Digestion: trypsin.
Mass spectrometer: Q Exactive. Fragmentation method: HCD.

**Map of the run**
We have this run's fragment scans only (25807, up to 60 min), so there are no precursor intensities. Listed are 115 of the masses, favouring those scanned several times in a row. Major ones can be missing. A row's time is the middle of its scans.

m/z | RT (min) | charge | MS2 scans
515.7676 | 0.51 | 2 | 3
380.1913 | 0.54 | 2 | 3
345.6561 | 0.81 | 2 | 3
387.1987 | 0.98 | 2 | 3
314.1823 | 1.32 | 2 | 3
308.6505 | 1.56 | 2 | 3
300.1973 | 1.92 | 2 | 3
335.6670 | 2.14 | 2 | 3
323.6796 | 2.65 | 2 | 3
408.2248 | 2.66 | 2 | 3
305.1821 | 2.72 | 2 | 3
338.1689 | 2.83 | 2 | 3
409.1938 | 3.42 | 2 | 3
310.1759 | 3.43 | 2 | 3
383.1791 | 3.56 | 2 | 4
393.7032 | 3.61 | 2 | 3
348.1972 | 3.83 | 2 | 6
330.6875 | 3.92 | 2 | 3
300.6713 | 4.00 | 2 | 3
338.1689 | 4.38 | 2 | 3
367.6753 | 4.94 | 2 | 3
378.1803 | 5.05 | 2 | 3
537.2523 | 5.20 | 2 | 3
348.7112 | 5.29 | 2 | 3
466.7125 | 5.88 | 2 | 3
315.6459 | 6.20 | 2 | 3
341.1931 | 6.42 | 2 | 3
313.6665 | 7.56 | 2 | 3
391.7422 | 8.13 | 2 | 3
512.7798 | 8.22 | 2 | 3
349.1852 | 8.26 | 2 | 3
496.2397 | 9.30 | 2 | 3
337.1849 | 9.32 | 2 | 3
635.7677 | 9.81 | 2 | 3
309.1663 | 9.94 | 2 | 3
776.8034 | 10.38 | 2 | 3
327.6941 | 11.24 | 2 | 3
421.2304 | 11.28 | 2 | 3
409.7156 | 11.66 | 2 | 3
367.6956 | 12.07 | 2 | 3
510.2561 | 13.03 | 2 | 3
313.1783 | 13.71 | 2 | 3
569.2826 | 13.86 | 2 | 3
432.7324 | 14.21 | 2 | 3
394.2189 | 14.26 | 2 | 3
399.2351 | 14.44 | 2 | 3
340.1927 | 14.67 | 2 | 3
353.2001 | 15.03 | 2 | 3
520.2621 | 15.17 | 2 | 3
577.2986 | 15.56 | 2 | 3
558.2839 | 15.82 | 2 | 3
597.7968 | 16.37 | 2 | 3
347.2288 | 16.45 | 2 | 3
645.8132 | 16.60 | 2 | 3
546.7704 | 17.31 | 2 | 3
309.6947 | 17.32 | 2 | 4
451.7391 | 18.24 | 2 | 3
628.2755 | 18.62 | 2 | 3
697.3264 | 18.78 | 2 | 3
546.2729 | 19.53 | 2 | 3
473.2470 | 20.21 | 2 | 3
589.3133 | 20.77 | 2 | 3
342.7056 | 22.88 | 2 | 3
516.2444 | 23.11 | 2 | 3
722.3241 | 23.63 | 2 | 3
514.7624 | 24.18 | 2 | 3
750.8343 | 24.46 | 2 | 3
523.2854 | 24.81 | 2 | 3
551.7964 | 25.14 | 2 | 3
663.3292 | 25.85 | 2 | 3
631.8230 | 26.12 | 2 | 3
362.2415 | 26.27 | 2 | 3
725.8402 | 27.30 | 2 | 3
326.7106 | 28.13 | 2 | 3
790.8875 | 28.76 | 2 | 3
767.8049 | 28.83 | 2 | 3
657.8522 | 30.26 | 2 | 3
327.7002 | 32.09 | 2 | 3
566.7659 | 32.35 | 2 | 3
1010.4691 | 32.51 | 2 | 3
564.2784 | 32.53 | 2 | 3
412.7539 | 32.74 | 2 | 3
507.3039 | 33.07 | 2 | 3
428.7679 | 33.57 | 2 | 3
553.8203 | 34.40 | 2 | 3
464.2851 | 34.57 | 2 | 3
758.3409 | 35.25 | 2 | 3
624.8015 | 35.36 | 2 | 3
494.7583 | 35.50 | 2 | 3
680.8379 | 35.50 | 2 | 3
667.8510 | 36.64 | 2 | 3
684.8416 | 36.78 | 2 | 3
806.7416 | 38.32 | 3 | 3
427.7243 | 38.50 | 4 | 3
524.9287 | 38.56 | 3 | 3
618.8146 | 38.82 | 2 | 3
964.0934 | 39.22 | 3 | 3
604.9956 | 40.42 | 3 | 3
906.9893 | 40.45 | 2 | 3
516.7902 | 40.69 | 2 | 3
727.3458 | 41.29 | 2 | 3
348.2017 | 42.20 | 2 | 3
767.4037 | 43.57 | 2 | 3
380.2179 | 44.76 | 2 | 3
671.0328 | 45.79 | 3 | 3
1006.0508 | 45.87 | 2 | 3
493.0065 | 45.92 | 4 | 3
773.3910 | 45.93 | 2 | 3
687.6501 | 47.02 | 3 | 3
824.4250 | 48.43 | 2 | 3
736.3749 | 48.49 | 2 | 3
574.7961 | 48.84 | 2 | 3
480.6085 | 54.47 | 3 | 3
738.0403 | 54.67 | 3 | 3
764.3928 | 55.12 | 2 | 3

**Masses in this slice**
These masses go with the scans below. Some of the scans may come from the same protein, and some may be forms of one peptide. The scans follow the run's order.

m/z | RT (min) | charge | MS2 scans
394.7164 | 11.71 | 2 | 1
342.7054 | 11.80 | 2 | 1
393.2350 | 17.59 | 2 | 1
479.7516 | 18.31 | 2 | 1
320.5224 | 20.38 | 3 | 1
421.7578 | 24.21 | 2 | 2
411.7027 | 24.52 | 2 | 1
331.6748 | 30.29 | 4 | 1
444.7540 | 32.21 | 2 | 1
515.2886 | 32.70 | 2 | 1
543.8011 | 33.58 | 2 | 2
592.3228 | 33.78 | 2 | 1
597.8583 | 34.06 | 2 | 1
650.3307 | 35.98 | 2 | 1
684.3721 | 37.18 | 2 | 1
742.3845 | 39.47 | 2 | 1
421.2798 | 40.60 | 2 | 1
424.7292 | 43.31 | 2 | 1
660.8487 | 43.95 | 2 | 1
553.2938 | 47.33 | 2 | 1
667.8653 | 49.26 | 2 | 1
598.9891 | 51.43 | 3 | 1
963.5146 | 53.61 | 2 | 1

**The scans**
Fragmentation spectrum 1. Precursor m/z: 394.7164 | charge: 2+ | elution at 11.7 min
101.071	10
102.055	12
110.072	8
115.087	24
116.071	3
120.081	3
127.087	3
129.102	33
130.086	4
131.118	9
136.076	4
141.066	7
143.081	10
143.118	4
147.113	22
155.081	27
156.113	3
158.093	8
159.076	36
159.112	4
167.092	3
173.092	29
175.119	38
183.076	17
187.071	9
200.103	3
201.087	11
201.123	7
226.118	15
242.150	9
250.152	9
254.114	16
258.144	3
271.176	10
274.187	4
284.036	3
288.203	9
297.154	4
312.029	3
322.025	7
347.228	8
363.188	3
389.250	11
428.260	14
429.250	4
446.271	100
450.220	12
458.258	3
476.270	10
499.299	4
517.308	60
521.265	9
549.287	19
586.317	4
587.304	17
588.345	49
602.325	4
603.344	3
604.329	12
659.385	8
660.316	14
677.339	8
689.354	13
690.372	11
Peak identities:
* 446.271 = y4
* 517.308 = y5
* 588.345 = y6
* 175.119 = y1
* 159.076 = int. GT
* 173.092 = a2
* 115.087 = int. AA-28
* 183.076 = b2-18
* 254.114 = b3-18
* 428.260 = y4-18
* 102.055 = a1
* 201.087 = b2
* 389.250 = y3
* 143.081 = int. AA
* 271.176 = y2-17
* 288.203 = y2
* 250.152 = y5-18^2
* 158.093 = y1-17
* 659.385 = y7
* 141.066 = int. GT-18
* 499.299 = y5-18
* 200.103 = int. AAG
Peptide candidates:
1. EAAAGTIR [99%]

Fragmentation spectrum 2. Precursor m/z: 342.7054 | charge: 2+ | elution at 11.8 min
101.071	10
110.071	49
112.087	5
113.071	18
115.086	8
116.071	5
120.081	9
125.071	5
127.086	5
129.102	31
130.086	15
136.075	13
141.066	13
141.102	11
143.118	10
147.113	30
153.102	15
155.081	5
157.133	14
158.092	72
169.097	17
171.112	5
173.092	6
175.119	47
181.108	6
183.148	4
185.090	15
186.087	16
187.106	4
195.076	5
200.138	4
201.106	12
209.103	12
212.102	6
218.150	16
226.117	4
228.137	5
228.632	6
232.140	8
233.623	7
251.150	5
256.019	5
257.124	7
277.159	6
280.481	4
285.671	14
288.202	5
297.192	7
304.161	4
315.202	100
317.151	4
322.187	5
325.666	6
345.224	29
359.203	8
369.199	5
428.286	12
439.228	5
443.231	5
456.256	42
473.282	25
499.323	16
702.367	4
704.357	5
Peak identities:
* 315.202 = y3
* 158.092 = a2
* 129.102 = y1-18
* 147.113 = y1
* 186.087 = b2
* 499.323 = y5
* 218.150 = y2
* 130.086 = y1-17
* 428.286 = y4
* 297.192 = y3-18
* 257.124 = b3
* 200.138 = y2-18
Peptide candidates:
1. NAALPAK [98%]

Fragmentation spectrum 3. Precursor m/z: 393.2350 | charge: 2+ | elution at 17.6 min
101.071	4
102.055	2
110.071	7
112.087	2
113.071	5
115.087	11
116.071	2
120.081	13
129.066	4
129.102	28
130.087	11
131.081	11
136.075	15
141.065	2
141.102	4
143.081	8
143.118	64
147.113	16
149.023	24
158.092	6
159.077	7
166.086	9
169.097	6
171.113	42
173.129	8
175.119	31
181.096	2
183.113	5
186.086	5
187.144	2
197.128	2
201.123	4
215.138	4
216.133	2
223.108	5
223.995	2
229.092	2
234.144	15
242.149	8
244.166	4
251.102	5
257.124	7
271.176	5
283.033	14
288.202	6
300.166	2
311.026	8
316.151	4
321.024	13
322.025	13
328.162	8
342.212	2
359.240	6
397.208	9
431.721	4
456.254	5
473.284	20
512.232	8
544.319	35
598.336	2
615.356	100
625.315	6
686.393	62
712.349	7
Peak identities:
* 615.356 = y6
* 143.118 = a2
* 686.393 = y7
* 171.113 = b2
* 544.319 = y5
* 175.119 = y1
* 473.284 = y4
* 115.087 = int. AA-28
* 328.162 = int. AAAN
* 143.081 = int. AA
* 242.149 = b3
* 257.124 = int. AAN
* 158.092 = y1-17
* 359.240 = y3
* 288.202 = y2
* 271.176 = y2-17
* 456.254 = y4-17
* 186.086 = int. AN
* 342.212 = y3-17
* 112.087 = immonium R-17
* 598.336 = y6-17
Peptide candidates:
1. VAAANALR [99%]

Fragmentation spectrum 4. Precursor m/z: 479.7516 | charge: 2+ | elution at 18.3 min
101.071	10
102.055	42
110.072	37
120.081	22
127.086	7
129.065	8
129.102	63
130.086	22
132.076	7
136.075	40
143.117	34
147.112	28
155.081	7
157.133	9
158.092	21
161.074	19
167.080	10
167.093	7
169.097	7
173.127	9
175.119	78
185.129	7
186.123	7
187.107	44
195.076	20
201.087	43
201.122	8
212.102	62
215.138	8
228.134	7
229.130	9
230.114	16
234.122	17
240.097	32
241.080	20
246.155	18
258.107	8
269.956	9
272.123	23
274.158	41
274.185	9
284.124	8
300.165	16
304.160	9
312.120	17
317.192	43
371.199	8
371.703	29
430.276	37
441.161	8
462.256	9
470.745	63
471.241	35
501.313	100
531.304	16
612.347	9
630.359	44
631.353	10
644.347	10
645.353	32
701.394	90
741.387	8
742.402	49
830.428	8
Peak identities:
* 501.313 = y5
* 701.394 = y7
* 175.119 = y1
* 470.745 = precursor-18^2
* 630.359 = y6
* 201.087 = int. EA
* 317.192 = y3
* 102.055 = immonium E
* 430.276 = y4
* 471.241 = precursor-17^2
* 240.097 = b2-18
* 272.123 = int. AEA
* 158.092 = y1-17
* 241.080 = b2-17
* 246.155 = y2
* 312.120 = b3-17
* 300.165 = y3-17
* 230.114 = a2
* 101.071 = a1
* 157.133 = int. AL-28
* 612.347 = y6-18
* 229.130 = y2-17
* 441.161 = b4-17
* 830.428 = y8
* 258.107 = b2
* 185.129 = int. AL
Peptide candidates:
1. QEAEALAAR [99%]

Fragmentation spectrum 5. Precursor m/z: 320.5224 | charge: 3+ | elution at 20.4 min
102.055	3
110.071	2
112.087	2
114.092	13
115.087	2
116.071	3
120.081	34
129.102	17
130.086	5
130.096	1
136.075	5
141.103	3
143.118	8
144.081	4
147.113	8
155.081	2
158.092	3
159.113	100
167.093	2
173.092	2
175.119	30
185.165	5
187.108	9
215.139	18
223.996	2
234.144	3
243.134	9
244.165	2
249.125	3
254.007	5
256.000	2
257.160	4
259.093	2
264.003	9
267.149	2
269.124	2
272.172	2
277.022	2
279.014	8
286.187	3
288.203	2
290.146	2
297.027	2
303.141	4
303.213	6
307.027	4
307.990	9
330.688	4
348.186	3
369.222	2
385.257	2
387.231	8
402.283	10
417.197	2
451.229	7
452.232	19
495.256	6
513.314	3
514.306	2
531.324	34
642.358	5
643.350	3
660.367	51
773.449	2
Peak identities:
* 159.113 = a2
* 660.367 = y5
* 531.324 = y4
* 175.119 = y1
* 215.139 = int. IE-28
* 402.283 = y3
* 187.108 = b2
* 243.134 = int. IE
* 387.231 = y6^2
* 303.213 = y2
* 642.358 = y5-18
* 330.688 = y5^2
* 257.160 = y4-18^2
* 158.092 = y1-17
* 286.187 = y2-17
* 513.314 = y4-18
* 102.055 = immonium E
* 112.087 = immonium R-17
* 773.449 = y6
* 385.257 = y3-17
* 259.093 = int. EE
Peptide candidates:
1. SVIEEVKR [99%]

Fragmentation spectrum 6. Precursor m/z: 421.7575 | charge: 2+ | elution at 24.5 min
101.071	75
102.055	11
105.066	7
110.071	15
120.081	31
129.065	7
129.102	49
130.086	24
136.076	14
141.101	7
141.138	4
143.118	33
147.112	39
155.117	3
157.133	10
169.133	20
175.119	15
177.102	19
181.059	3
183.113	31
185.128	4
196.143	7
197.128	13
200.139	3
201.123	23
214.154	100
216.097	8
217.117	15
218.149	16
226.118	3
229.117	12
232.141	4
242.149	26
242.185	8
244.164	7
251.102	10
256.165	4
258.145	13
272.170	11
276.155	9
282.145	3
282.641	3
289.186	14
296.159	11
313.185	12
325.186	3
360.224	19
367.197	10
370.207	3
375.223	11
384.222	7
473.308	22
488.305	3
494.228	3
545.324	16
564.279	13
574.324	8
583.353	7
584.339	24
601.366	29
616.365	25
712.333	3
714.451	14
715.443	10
Peak identities:
* 214.154 = a2
* 101.071 = a1
* 129.102 = y1-18
* 147.112 = y1
* 601.366 = y6
* 242.149 = b2
* 584.339 = y6-17
* 130.086 = y1-17
* 201.123 = y2-17
* 473.308 = y5
* 360.224 = y4
* 218.149 = y2
* 714.451 = y7
* 289.186 = y3
* 313.185 = int. QIA
* 157.133 = int. IA-28
* 129.065 = b1
* 384.222 = int. QIAA
* 185.128 = int. IA
* 256.165 = int. IAA
* 370.207 = b3
* 200.139 = y2-18
Peptide candidates:
1. (+57.02)-ALQIAAAK [85%]

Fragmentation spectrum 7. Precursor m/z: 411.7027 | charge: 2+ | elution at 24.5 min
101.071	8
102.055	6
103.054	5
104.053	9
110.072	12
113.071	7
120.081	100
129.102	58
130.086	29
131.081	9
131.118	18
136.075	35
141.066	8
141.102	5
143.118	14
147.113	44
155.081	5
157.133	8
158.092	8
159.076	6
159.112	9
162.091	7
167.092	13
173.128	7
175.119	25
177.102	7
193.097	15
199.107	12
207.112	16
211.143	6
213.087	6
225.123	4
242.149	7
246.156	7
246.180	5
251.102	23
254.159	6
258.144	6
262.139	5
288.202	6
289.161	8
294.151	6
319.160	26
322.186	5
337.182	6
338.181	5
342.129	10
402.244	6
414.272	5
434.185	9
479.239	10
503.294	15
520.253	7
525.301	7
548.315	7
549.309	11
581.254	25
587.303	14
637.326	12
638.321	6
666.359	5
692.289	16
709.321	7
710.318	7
Peak identities:
* 120.081 = immonium F
* 129.102 = y1-18
* 147.113 = y1
* 130.086 = y1-17
* 319.160 = y3
* 581.254 = y5
* 692.289 = y6-17
* 434.185 = y4
* 101.071 = immonium Q
* 242.149 = b2
* 709.321 = y6
* 262.139 = y2
* 225.123 = b2-17
Peptide candidates:
1. LQFDGDK [99%]

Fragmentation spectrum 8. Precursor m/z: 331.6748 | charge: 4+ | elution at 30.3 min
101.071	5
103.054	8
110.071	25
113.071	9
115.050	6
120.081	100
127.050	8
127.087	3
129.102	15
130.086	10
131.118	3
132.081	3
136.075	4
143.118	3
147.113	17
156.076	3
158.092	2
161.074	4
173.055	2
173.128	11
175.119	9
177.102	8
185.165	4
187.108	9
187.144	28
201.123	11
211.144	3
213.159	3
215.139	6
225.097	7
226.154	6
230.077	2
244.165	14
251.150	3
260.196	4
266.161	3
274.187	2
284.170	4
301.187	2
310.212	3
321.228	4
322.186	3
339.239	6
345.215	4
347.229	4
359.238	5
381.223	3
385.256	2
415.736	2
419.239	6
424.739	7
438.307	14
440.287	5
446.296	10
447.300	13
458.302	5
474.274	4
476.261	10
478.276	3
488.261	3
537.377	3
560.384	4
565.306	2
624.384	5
Peak identities:
* 120.081 = immonium F
* 110.071 = immonium H
* 147.113 = y1
* 129.102 = y1-18
* 130.086 = y1-17
* 177.102 = a2
* 424.739 = y7^2
* 624.384 = y5
* 474.274 = y8^2
* 284.170 = y2
* 381.223 = y6^2
* 478.276 = int. HLNL
* 266.161 = y2-18
* 230.077 = int. GGD
* 415.736 = y7-18^2
Peptide candidates:
1. FGGDVSHLNLHK [99%]

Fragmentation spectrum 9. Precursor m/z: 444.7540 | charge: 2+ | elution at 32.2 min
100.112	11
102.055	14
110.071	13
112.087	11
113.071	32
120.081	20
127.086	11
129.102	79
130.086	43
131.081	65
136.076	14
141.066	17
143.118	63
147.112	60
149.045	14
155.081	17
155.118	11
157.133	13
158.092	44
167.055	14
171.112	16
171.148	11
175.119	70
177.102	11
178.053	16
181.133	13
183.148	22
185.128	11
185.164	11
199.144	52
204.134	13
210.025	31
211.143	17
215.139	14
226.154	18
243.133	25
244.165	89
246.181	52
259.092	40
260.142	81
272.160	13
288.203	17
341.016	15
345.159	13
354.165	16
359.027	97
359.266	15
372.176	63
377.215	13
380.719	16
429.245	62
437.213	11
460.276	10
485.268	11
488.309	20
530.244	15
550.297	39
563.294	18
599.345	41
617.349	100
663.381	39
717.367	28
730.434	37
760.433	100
Peak identities:
* 617.349 = y5
* 244.165 = a2
* 129.102 = y1-18
* 131.081 = a1
* 372.176 = int. LEE
* 147.112 = y1
* 246.181 = y2
* 130.086 = y1-17
* 599.345 = y5-18
* 730.434 = y6
* 488.309 = y4
* 354.165 = int. LEE-18
* 530.244 = b4
* 359.266 = y3
* 102.055 = immonium E
* 272.160 = b2
Peptide candidates:
1. (+57.02)-TLEEIVK [85%]

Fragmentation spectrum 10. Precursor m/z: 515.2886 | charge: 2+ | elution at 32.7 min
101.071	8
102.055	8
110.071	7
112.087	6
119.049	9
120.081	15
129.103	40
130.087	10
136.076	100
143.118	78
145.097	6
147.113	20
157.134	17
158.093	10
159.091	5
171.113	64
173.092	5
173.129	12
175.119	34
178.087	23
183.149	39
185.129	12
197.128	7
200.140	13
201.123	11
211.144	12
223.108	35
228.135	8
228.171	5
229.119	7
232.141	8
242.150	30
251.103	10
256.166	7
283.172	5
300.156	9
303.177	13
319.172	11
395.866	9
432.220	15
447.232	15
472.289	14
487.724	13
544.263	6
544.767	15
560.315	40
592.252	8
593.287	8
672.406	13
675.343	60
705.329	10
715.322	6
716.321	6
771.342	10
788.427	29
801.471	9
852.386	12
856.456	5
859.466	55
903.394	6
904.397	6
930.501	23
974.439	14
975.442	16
Peak identities:
* 143.118 = a2
* 171.113 = b2
* 675.343 = y6
* 859.466 = y8
* 560.315 = y5
* 175.119 = y1
* 242.150 = b3
* 788.427 = y7
* 930.501 = y9
* 157.134 = int. AL-28
* 447.232 = y4
* 185.129 = int. AL
* 319.172 = y3
* 201.123 = int. LD-28
* 158.093 = y1-17
* 300.156 = int. ALD
* 101.071 = immonium Q
* 232.141 = y2
* 256.166 = int. AAL
* 229.119 = int. LD
* 112.087 = immonium R-17
Peptide candidates:
1. VAALDLQSGR [99%]

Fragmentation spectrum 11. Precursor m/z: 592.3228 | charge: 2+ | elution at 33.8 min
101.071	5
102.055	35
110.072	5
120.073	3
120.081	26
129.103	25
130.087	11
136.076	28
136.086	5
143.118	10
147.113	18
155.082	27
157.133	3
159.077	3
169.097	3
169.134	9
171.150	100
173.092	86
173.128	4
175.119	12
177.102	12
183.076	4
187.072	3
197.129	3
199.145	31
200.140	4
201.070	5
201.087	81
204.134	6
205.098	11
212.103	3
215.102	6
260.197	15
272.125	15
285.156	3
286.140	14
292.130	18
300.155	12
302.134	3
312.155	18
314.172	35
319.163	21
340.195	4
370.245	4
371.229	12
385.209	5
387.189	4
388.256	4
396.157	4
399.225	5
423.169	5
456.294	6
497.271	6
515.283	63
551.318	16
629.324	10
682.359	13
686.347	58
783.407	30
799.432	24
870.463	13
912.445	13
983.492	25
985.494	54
Peak identities:
* 171.150 = a2
* 515.283 = y5
* 686.347 = y7
* 985.494 = y10
* 314.172 = b3
* 199.145 = b2
* 129.103 = y1-18
* 799.432 = y8
* 319.163 = y3
* 312.155 = int. PVD
* 147.113 = y1
* 272.125 = int. VDG
* 286.140 = int. VDA
* 870.463 = y9
* 300.155 = int. DAL
* 130.087 = y1-17
* 629.324 = y6
* 169.134 = int. PV-28
* 497.271 = y5-18
* 204.134 = y2
* 215.102 = int. VD
* 399.225 = int. VDAL
* 385.209 = b4
* 302.134 = y3-17
* 212.103 = int. NP
* 197.129 = int. PV
* 187.072 = int. DA
* 159.077 = int. DA-28
* 285.156 = int. LGN
Peptide candidates:
1. VVDALGNPVDGK [90%]

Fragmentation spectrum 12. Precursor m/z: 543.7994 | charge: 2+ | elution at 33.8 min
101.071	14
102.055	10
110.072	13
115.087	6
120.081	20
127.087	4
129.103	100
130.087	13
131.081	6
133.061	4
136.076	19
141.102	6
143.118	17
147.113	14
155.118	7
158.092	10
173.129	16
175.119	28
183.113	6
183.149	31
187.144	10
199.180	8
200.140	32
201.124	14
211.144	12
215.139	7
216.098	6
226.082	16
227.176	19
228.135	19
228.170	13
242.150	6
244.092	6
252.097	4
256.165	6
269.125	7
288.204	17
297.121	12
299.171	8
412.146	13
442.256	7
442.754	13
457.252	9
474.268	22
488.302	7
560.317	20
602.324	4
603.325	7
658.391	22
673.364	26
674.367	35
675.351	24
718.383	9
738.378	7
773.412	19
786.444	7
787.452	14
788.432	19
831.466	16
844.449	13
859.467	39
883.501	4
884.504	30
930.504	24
Compared with scan 10, the neutral mass is about 57.02 Da heavier. The peaks in common include scan 10's y1, y5, y6, y7, y8 and y9. Moved by the same mass: scan 10's b2 to 228.135, b3 to 299.171.
Peak identities:
* 129.103 = a1
* 859.467 = y8
* 200.140 = a2
* 175.119 = y1
* 930.504 = y9
* 675.351 = y6
* 560.317 = y5
* 788.432 = y7
* 228.135 = b2
* 101.071 = immonium Q
* 158.092 = y1-17
* 299.171 = b3
* 256.165 = int. AAL
Peptide candidates:
1. (+57.02)-VAALDLQSGR [85%]

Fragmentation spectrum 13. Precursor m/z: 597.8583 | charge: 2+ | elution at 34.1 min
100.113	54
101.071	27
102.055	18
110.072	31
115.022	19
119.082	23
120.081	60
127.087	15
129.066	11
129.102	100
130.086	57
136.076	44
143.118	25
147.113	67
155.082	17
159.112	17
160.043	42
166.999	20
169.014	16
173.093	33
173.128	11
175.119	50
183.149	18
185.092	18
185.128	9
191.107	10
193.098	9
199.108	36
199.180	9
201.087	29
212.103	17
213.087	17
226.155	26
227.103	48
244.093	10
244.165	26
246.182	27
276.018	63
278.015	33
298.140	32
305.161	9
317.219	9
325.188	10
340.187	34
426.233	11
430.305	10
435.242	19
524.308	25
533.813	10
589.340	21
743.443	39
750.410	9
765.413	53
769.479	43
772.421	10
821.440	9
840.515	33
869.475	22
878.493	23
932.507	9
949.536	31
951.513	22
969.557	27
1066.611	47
Peak identities:
* 129.102 = y1-18
* 147.113 = y1
* 130.086 = y1-17
* 765.413 = b7
* 1066.611 = y10
* 769.479 = y7
* 340.187 = int. PIE
* 840.515 = y8
* 298.140 = int. PEA
* 949.536 = b9
* 246.182 = y2
* 969.557 = y9
* 226.155 = b2
* 524.308 = int. PIEIA
* 878.493 = b8
* 589.340 = precursor-17^2
* 102.055 = immonium E
* 426.233 = b4
* 430.305 = y4
* 533.813 = y10^2
* 932.507 = b9-17
* 317.219 = y3
Peptide candidates:
1. KPEAPIEIAVK [99%]

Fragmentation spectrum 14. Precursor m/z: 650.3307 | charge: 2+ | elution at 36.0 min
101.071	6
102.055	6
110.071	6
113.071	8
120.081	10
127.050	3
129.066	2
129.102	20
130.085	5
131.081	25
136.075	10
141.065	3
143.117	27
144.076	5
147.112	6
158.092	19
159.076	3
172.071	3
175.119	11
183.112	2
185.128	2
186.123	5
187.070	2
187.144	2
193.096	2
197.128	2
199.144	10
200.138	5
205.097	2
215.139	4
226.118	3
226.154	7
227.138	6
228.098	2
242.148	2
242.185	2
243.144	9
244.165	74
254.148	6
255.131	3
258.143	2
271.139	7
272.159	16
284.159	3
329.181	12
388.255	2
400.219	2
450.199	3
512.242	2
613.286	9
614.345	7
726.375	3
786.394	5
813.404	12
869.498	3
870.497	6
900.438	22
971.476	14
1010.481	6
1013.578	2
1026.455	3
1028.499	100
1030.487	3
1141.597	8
Peak identities:
* 1028.499 = y10
* 244.165 = a2
* 131.081 = a1
* 900.438 = y8
* 158.092 = y1-17
* 272.159 = b2
* 971.476 = y9
* 329.181 = b3
* 813.404 = y7
* 175.119 = y1
* 136.075 = immonium Y
* 613.286 = y5
* 1141.597 = y11
* 1010.481 = y10-18
* 101.071 = int. GA-28
* 254.148 = b2-18
* 215.139 = int. IT
* 726.375 = y6
* 159.076 = b1
* 197.128 = int. IT-18
* 242.148 = int. LGA
* 400.219 = b4
* 129.066 = int. GA
* 187.144 = int. IT-28
* 512.242 = y4
Peptide candidates:
1. (+57.02)-TLGASSITSSYR [80%]

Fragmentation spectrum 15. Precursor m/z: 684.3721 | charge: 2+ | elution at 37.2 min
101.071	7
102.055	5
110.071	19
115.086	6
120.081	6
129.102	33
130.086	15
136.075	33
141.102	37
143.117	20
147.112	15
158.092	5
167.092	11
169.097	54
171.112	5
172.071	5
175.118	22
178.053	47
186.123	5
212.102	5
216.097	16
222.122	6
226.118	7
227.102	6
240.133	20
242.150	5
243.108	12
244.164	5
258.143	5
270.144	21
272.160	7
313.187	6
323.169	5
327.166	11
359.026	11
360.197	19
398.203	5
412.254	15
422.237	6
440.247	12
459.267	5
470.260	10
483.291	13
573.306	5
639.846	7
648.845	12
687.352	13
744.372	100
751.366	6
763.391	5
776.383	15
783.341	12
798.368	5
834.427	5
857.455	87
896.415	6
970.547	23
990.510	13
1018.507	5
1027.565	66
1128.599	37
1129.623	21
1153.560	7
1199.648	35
Peak identities:
* 744.372 = y8
* 857.455 = y9
* 1027.565 = y11
* 169.097 = b2
* 141.102 = a2
* 1128.599 = y12
* 1199.648 = y13
* 970.547 = y10
* 175.118 = y1
* 270.144 = int. PAT
* 143.117 = int. GL-28
* 240.133 = b3
* 360.197 = y4
* 687.352 = y7
* 648.845 = y14^2
* 440.247 = int. PATGL
* 327.166 = int. PATG
* 272.160 = int. TGL
* 639.846 = y14-18^2
* 222.122 = b3-18
* 323.169 = b4-18
* 459.267 = y5
* 172.071 = int. GN
* 398.203 = b5
* 573.306 = y6
* 158.092 = y1-17
* 171.112 = int. GL
Peptide candidates:
1. APATGLLGNNVGAGR [99%]

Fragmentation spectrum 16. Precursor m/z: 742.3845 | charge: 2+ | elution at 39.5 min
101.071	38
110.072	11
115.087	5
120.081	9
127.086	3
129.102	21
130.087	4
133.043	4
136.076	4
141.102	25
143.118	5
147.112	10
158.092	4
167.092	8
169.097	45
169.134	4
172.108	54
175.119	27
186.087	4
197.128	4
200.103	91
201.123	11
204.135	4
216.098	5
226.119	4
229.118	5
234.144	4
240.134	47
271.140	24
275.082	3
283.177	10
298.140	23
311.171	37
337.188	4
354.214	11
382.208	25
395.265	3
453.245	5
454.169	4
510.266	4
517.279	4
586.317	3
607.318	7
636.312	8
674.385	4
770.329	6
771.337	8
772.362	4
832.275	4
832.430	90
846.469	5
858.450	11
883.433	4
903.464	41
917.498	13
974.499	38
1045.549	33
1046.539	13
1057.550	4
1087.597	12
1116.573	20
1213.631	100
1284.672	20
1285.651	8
Peak identities:
* 1213.631 = y13
* 200.103 = b2
* 832.430 = y8
* 172.108 = a2
* 240.134 = int. AAP
* 169.097 = int. AP
* 903.464 = y9
* 974.499 = y10
* 101.071 = a1
* 311.171 = int. AAPA
* 1045.549 = y11
* 175.119 = y1
* 382.208 = int. PAAAA
* 141.102 = int. AP-28
* 271.140 = b3
* 1116.573 = y12
* 1284.672 = y14
* 120.081 = immonium F
* 636.312 = y6
* 607.318 = y13^2
* 169.134 = int. PV-28
* 158.092 = y1-17
* 510.266 = b6
* 197.128 = int. PV
Peptide candidates:
1. (+57.02)-AAAPAAAAPVFAAGDR [70%]

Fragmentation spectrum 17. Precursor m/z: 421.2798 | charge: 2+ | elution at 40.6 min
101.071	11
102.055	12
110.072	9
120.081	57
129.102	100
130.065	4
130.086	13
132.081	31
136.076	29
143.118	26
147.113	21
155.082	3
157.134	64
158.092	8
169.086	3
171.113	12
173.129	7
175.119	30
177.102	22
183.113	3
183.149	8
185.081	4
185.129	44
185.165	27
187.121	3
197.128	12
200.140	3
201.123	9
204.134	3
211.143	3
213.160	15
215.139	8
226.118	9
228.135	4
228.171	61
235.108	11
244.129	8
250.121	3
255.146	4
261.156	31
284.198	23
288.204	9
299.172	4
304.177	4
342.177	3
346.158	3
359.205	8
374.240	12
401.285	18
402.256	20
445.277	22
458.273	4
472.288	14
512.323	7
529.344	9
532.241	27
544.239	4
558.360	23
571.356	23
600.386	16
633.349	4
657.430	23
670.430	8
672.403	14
Peak identities:
* 129.102 = y1-18
* 157.134 = a2
* 185.129 = b2
* 261.156 = y2
* 284.198 = b3
* 657.430 = y6
* 558.360 = y5
* 445.277 = y4
* 147.113 = y1
* 130.086 = y1-17
* 374.240 = y3
* 244.129 = y2-17
* 299.172 = int. AIN
Peptide candidates:
1. ALVIAINK [99%]

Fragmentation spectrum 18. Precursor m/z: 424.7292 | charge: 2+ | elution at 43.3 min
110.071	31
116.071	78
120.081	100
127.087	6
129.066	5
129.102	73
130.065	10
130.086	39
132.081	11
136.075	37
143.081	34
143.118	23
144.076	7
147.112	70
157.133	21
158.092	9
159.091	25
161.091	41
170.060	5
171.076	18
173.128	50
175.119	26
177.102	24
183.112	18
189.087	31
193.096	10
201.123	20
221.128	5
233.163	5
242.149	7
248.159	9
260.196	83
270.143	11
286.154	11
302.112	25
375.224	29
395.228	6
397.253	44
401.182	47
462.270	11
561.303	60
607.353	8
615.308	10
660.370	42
Peak identities:
* 260.196 = y2
* 129.102 = y1-18
* 147.112 = y1
* 561.303 = y4
* 401.182 = int. VWD
* 660.370 = y5
* 161.091 = a2
* 130.086 = y1-17
* 189.087 = b2
* 375.224 = y3
* 159.091 = immonium W
* 171.076 = b2-18
* 270.143 = b3-18
Peptide candidates:
1. STVWDLK [98%]

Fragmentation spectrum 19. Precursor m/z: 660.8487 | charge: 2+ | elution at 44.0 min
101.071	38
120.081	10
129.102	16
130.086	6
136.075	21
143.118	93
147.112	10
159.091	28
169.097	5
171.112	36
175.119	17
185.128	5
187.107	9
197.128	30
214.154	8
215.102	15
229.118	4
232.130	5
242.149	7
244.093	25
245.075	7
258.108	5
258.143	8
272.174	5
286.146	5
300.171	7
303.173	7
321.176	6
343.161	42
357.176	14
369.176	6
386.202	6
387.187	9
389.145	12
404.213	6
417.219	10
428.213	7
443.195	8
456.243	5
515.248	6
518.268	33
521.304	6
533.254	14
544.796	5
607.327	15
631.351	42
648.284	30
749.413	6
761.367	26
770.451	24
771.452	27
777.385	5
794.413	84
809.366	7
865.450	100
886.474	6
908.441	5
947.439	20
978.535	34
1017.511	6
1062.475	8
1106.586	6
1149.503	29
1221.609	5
Peak identities:
* 865.450 = y7
* 794.413 = y6
* 631.351 = y5
* 343.161 = b3
* 101.071 = immonium Q
* 978.535 = y8
* 518.268 = y4
* 244.093 = int. DQ
* 136.075 = immonium Y
* 175.119 = y1
* 215.102 = b2
* 357.176 = int. DQL
* 417.219 = y3
* 187.107 = a2
* 214.154 = int. QL-28
* 242.149 = int. QL
* 303.173 = y2
* 428.213 = int. DQLA
* 1106.586 = y9
* 886.474 = b8-18
* 185.128 = int. LA
* 286.146 = y2-17
* 777.385 = y6-17
* 544.796 = y9-18^2
* 456.243 = b4
* 1221.609 = y10
Peptide candidates:
1. VDQLAYLTNQR [99%]

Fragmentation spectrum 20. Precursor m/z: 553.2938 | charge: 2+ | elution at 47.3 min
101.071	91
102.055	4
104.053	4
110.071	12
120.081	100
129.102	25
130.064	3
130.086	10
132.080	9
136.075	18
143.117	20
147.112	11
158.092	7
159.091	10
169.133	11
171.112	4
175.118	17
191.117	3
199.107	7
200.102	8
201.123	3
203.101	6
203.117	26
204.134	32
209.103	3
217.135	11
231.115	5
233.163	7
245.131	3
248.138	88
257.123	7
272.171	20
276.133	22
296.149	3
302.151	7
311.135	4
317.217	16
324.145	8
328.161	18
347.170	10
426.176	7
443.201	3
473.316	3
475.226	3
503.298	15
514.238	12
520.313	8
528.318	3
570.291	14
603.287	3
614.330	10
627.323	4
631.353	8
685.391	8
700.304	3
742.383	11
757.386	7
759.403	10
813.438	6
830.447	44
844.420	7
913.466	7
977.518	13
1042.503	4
Peak identities:
* 120.081 = immonium F
* 101.071 = a1
* 248.138 = a2
* 830.447 = y7
* 204.134 = y2
* 129.102 = y1-18
* 276.133 = b2
* 143.117 = int. LG-28
* 328.161 = int. AQQ
* 317.217 = y3
* 503.298 = y4
* 977.518 = y8
* 514.238 = int. AQQW
* 147.112 = y1
* 742.383 = y6-17
* 159.091 = immonium W
* 759.403 = y6
* 130.086 = y1-17
* 614.330 = y5-17
* 347.170 = b3
* 200.102 = int. AQ
* 631.353 = y5
* 257.123 = int. QQ
* 171.112 = int. LG
* 475.226 = b4
* 443.201 = int. QQW
* 603.287 = b5
Peptide candidates:
1. (+57.02)-AFAQQWLGK [85%]

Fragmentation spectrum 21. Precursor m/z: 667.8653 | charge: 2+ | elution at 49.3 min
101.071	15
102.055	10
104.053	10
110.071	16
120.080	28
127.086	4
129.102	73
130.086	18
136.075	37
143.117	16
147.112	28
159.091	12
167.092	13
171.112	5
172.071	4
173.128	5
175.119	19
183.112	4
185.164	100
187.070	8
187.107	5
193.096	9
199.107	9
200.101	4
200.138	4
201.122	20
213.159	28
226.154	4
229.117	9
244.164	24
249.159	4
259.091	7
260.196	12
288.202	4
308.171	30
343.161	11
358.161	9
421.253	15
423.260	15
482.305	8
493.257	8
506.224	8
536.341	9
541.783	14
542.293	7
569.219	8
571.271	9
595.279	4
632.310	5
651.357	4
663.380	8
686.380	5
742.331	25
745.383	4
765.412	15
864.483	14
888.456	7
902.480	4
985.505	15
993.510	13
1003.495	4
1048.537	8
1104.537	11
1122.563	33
Peak identities:
* 185.164 = a2
* 129.102 = y1-18
* 136.075 = immonium Y
* 1122.563 = y9
* 147.112 = y1
* 213.159 = b2
* 130.086 = y1-17
* 423.260 = y3
* 765.412 = y6
* 864.483 = y7
* 260.196 = y2
* 343.161 = int. EVN
* 102.055 = immonium E
* 536.341 = y4
* 358.161 = int. VEE
* 506.224 = int. NDLY
Peptide candidates:
1. LVEEVNDLYIK [99%]

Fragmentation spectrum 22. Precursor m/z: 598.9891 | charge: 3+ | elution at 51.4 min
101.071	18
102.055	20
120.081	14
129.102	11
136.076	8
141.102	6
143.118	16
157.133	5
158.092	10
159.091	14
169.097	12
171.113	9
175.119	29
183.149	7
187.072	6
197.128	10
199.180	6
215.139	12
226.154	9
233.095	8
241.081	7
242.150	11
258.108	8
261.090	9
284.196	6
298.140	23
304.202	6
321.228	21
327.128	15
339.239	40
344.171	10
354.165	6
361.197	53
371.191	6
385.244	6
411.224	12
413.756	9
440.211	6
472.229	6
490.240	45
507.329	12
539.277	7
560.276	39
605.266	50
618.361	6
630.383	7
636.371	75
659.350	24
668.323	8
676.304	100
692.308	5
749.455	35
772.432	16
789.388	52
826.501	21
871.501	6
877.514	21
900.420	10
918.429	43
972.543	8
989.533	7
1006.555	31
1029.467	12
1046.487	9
Peak identities:
* 676.304 = y5
* 636.371 = b6
* 361.197 = y2
* 789.388 = y6
* 605.266 = y4
* 490.240 = y3
* 918.429 = y7
* 339.239 = b3
* 749.455 = b7
* 1006.555 = b9
* 175.119 = y1
* 298.140 = int. PAE
* 321.228 = b3-18
* 877.514 = b8
* 102.055 = immonium E
* 101.071 = immonium Q
* 159.091 = immonium W
* 507.329 = b5
* 169.097 = int. PA
* 411.224 = int. IPAE
* 1029.467 = y8-17
* 242.150 = int. LQ
* 344.171 = y2-17
* 900.420 = y7-18
* 158.092 = y1-17
* 226.154 = b2
* 1046.487 = y8
* 668.323 = int. PAELQE
* 258.108 = int. QE
* 989.533 = b9-17
* 539.277 = int. PAELQ
* 472.229 = y3-18
* 371.191 = int. ELQ
* 141.102 = int. PA-28
* 187.072 = int. AD
* 618.361 = b6-18
Peptide candidates:
1. KPIPAELQELADEWR [90%]

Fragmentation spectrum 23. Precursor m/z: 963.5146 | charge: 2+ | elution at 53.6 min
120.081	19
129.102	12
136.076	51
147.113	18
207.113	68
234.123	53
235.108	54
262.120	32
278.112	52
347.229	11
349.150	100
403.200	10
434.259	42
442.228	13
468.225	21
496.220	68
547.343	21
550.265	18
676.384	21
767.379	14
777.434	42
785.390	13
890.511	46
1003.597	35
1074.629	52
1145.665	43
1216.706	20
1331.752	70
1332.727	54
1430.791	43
Peak identities:
* 349.150 = b3
* 1331.752 = y13
* 496.220 = b4
* 207.113 = a2
* 235.108 = b2
* 234.123 = int. NF-28
* 1074.629 = y10
* 278.112 = int. YN
* 136.076 = immonium Y
* 890.511 = y8
* 1145.665 = y11
* 1430.791 = y14
* 777.434 = y7
* 434.259 = y4
* 1003.597 = y9
* 262.120 = int. NF
* 468.225 = a4
* 676.384 = y6
* 547.343 = y5
* 1216.706 = y12
* 120.081 = immonium F
* 147.113 = y1
* 129.102 = y1-18
* 347.229 = y3
Peptide candidates:
1. AYNFVDAAALLTELSTVK [99%]

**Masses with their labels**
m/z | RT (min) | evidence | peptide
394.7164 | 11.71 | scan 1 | EAAAGTIR
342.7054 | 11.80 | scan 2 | NAALPAK
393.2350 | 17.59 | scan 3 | VAAANALR
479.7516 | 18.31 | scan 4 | QEAEALAAR
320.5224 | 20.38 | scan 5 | SVIEEVKR
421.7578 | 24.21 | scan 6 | (+57.02)-ALQIAAAK
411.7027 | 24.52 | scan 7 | LQFDGDK
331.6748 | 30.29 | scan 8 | FGGDVSHLNLHK
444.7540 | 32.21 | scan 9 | (+57.02)-TLEEIVK
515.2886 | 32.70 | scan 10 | VAALDLQSGR
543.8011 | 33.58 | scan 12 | (+57.02)-VAALDLQSGR
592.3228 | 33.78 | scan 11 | VVDALGNPVDGK
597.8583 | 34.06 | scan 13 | KPEAPIEIAVK
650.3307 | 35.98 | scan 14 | (+57.02)-TLGASSITSSYR (uncertain)
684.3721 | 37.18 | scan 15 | APATGLLGNNVGAGR
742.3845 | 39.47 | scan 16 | (+57.02)-AAAPAAAAPVFAAGDR (uncertain)
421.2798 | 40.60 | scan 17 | ALVIAINK
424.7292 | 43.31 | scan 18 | STVWDLK
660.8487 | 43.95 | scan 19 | VDQLAYLTNQR
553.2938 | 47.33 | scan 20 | (+57.02)-AFAQQWLGK
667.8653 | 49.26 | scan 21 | LVEEVNDLYIK
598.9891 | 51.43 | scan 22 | KPIPAELQELADEWR
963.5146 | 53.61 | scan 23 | AYNFVDAAALLTELSTVK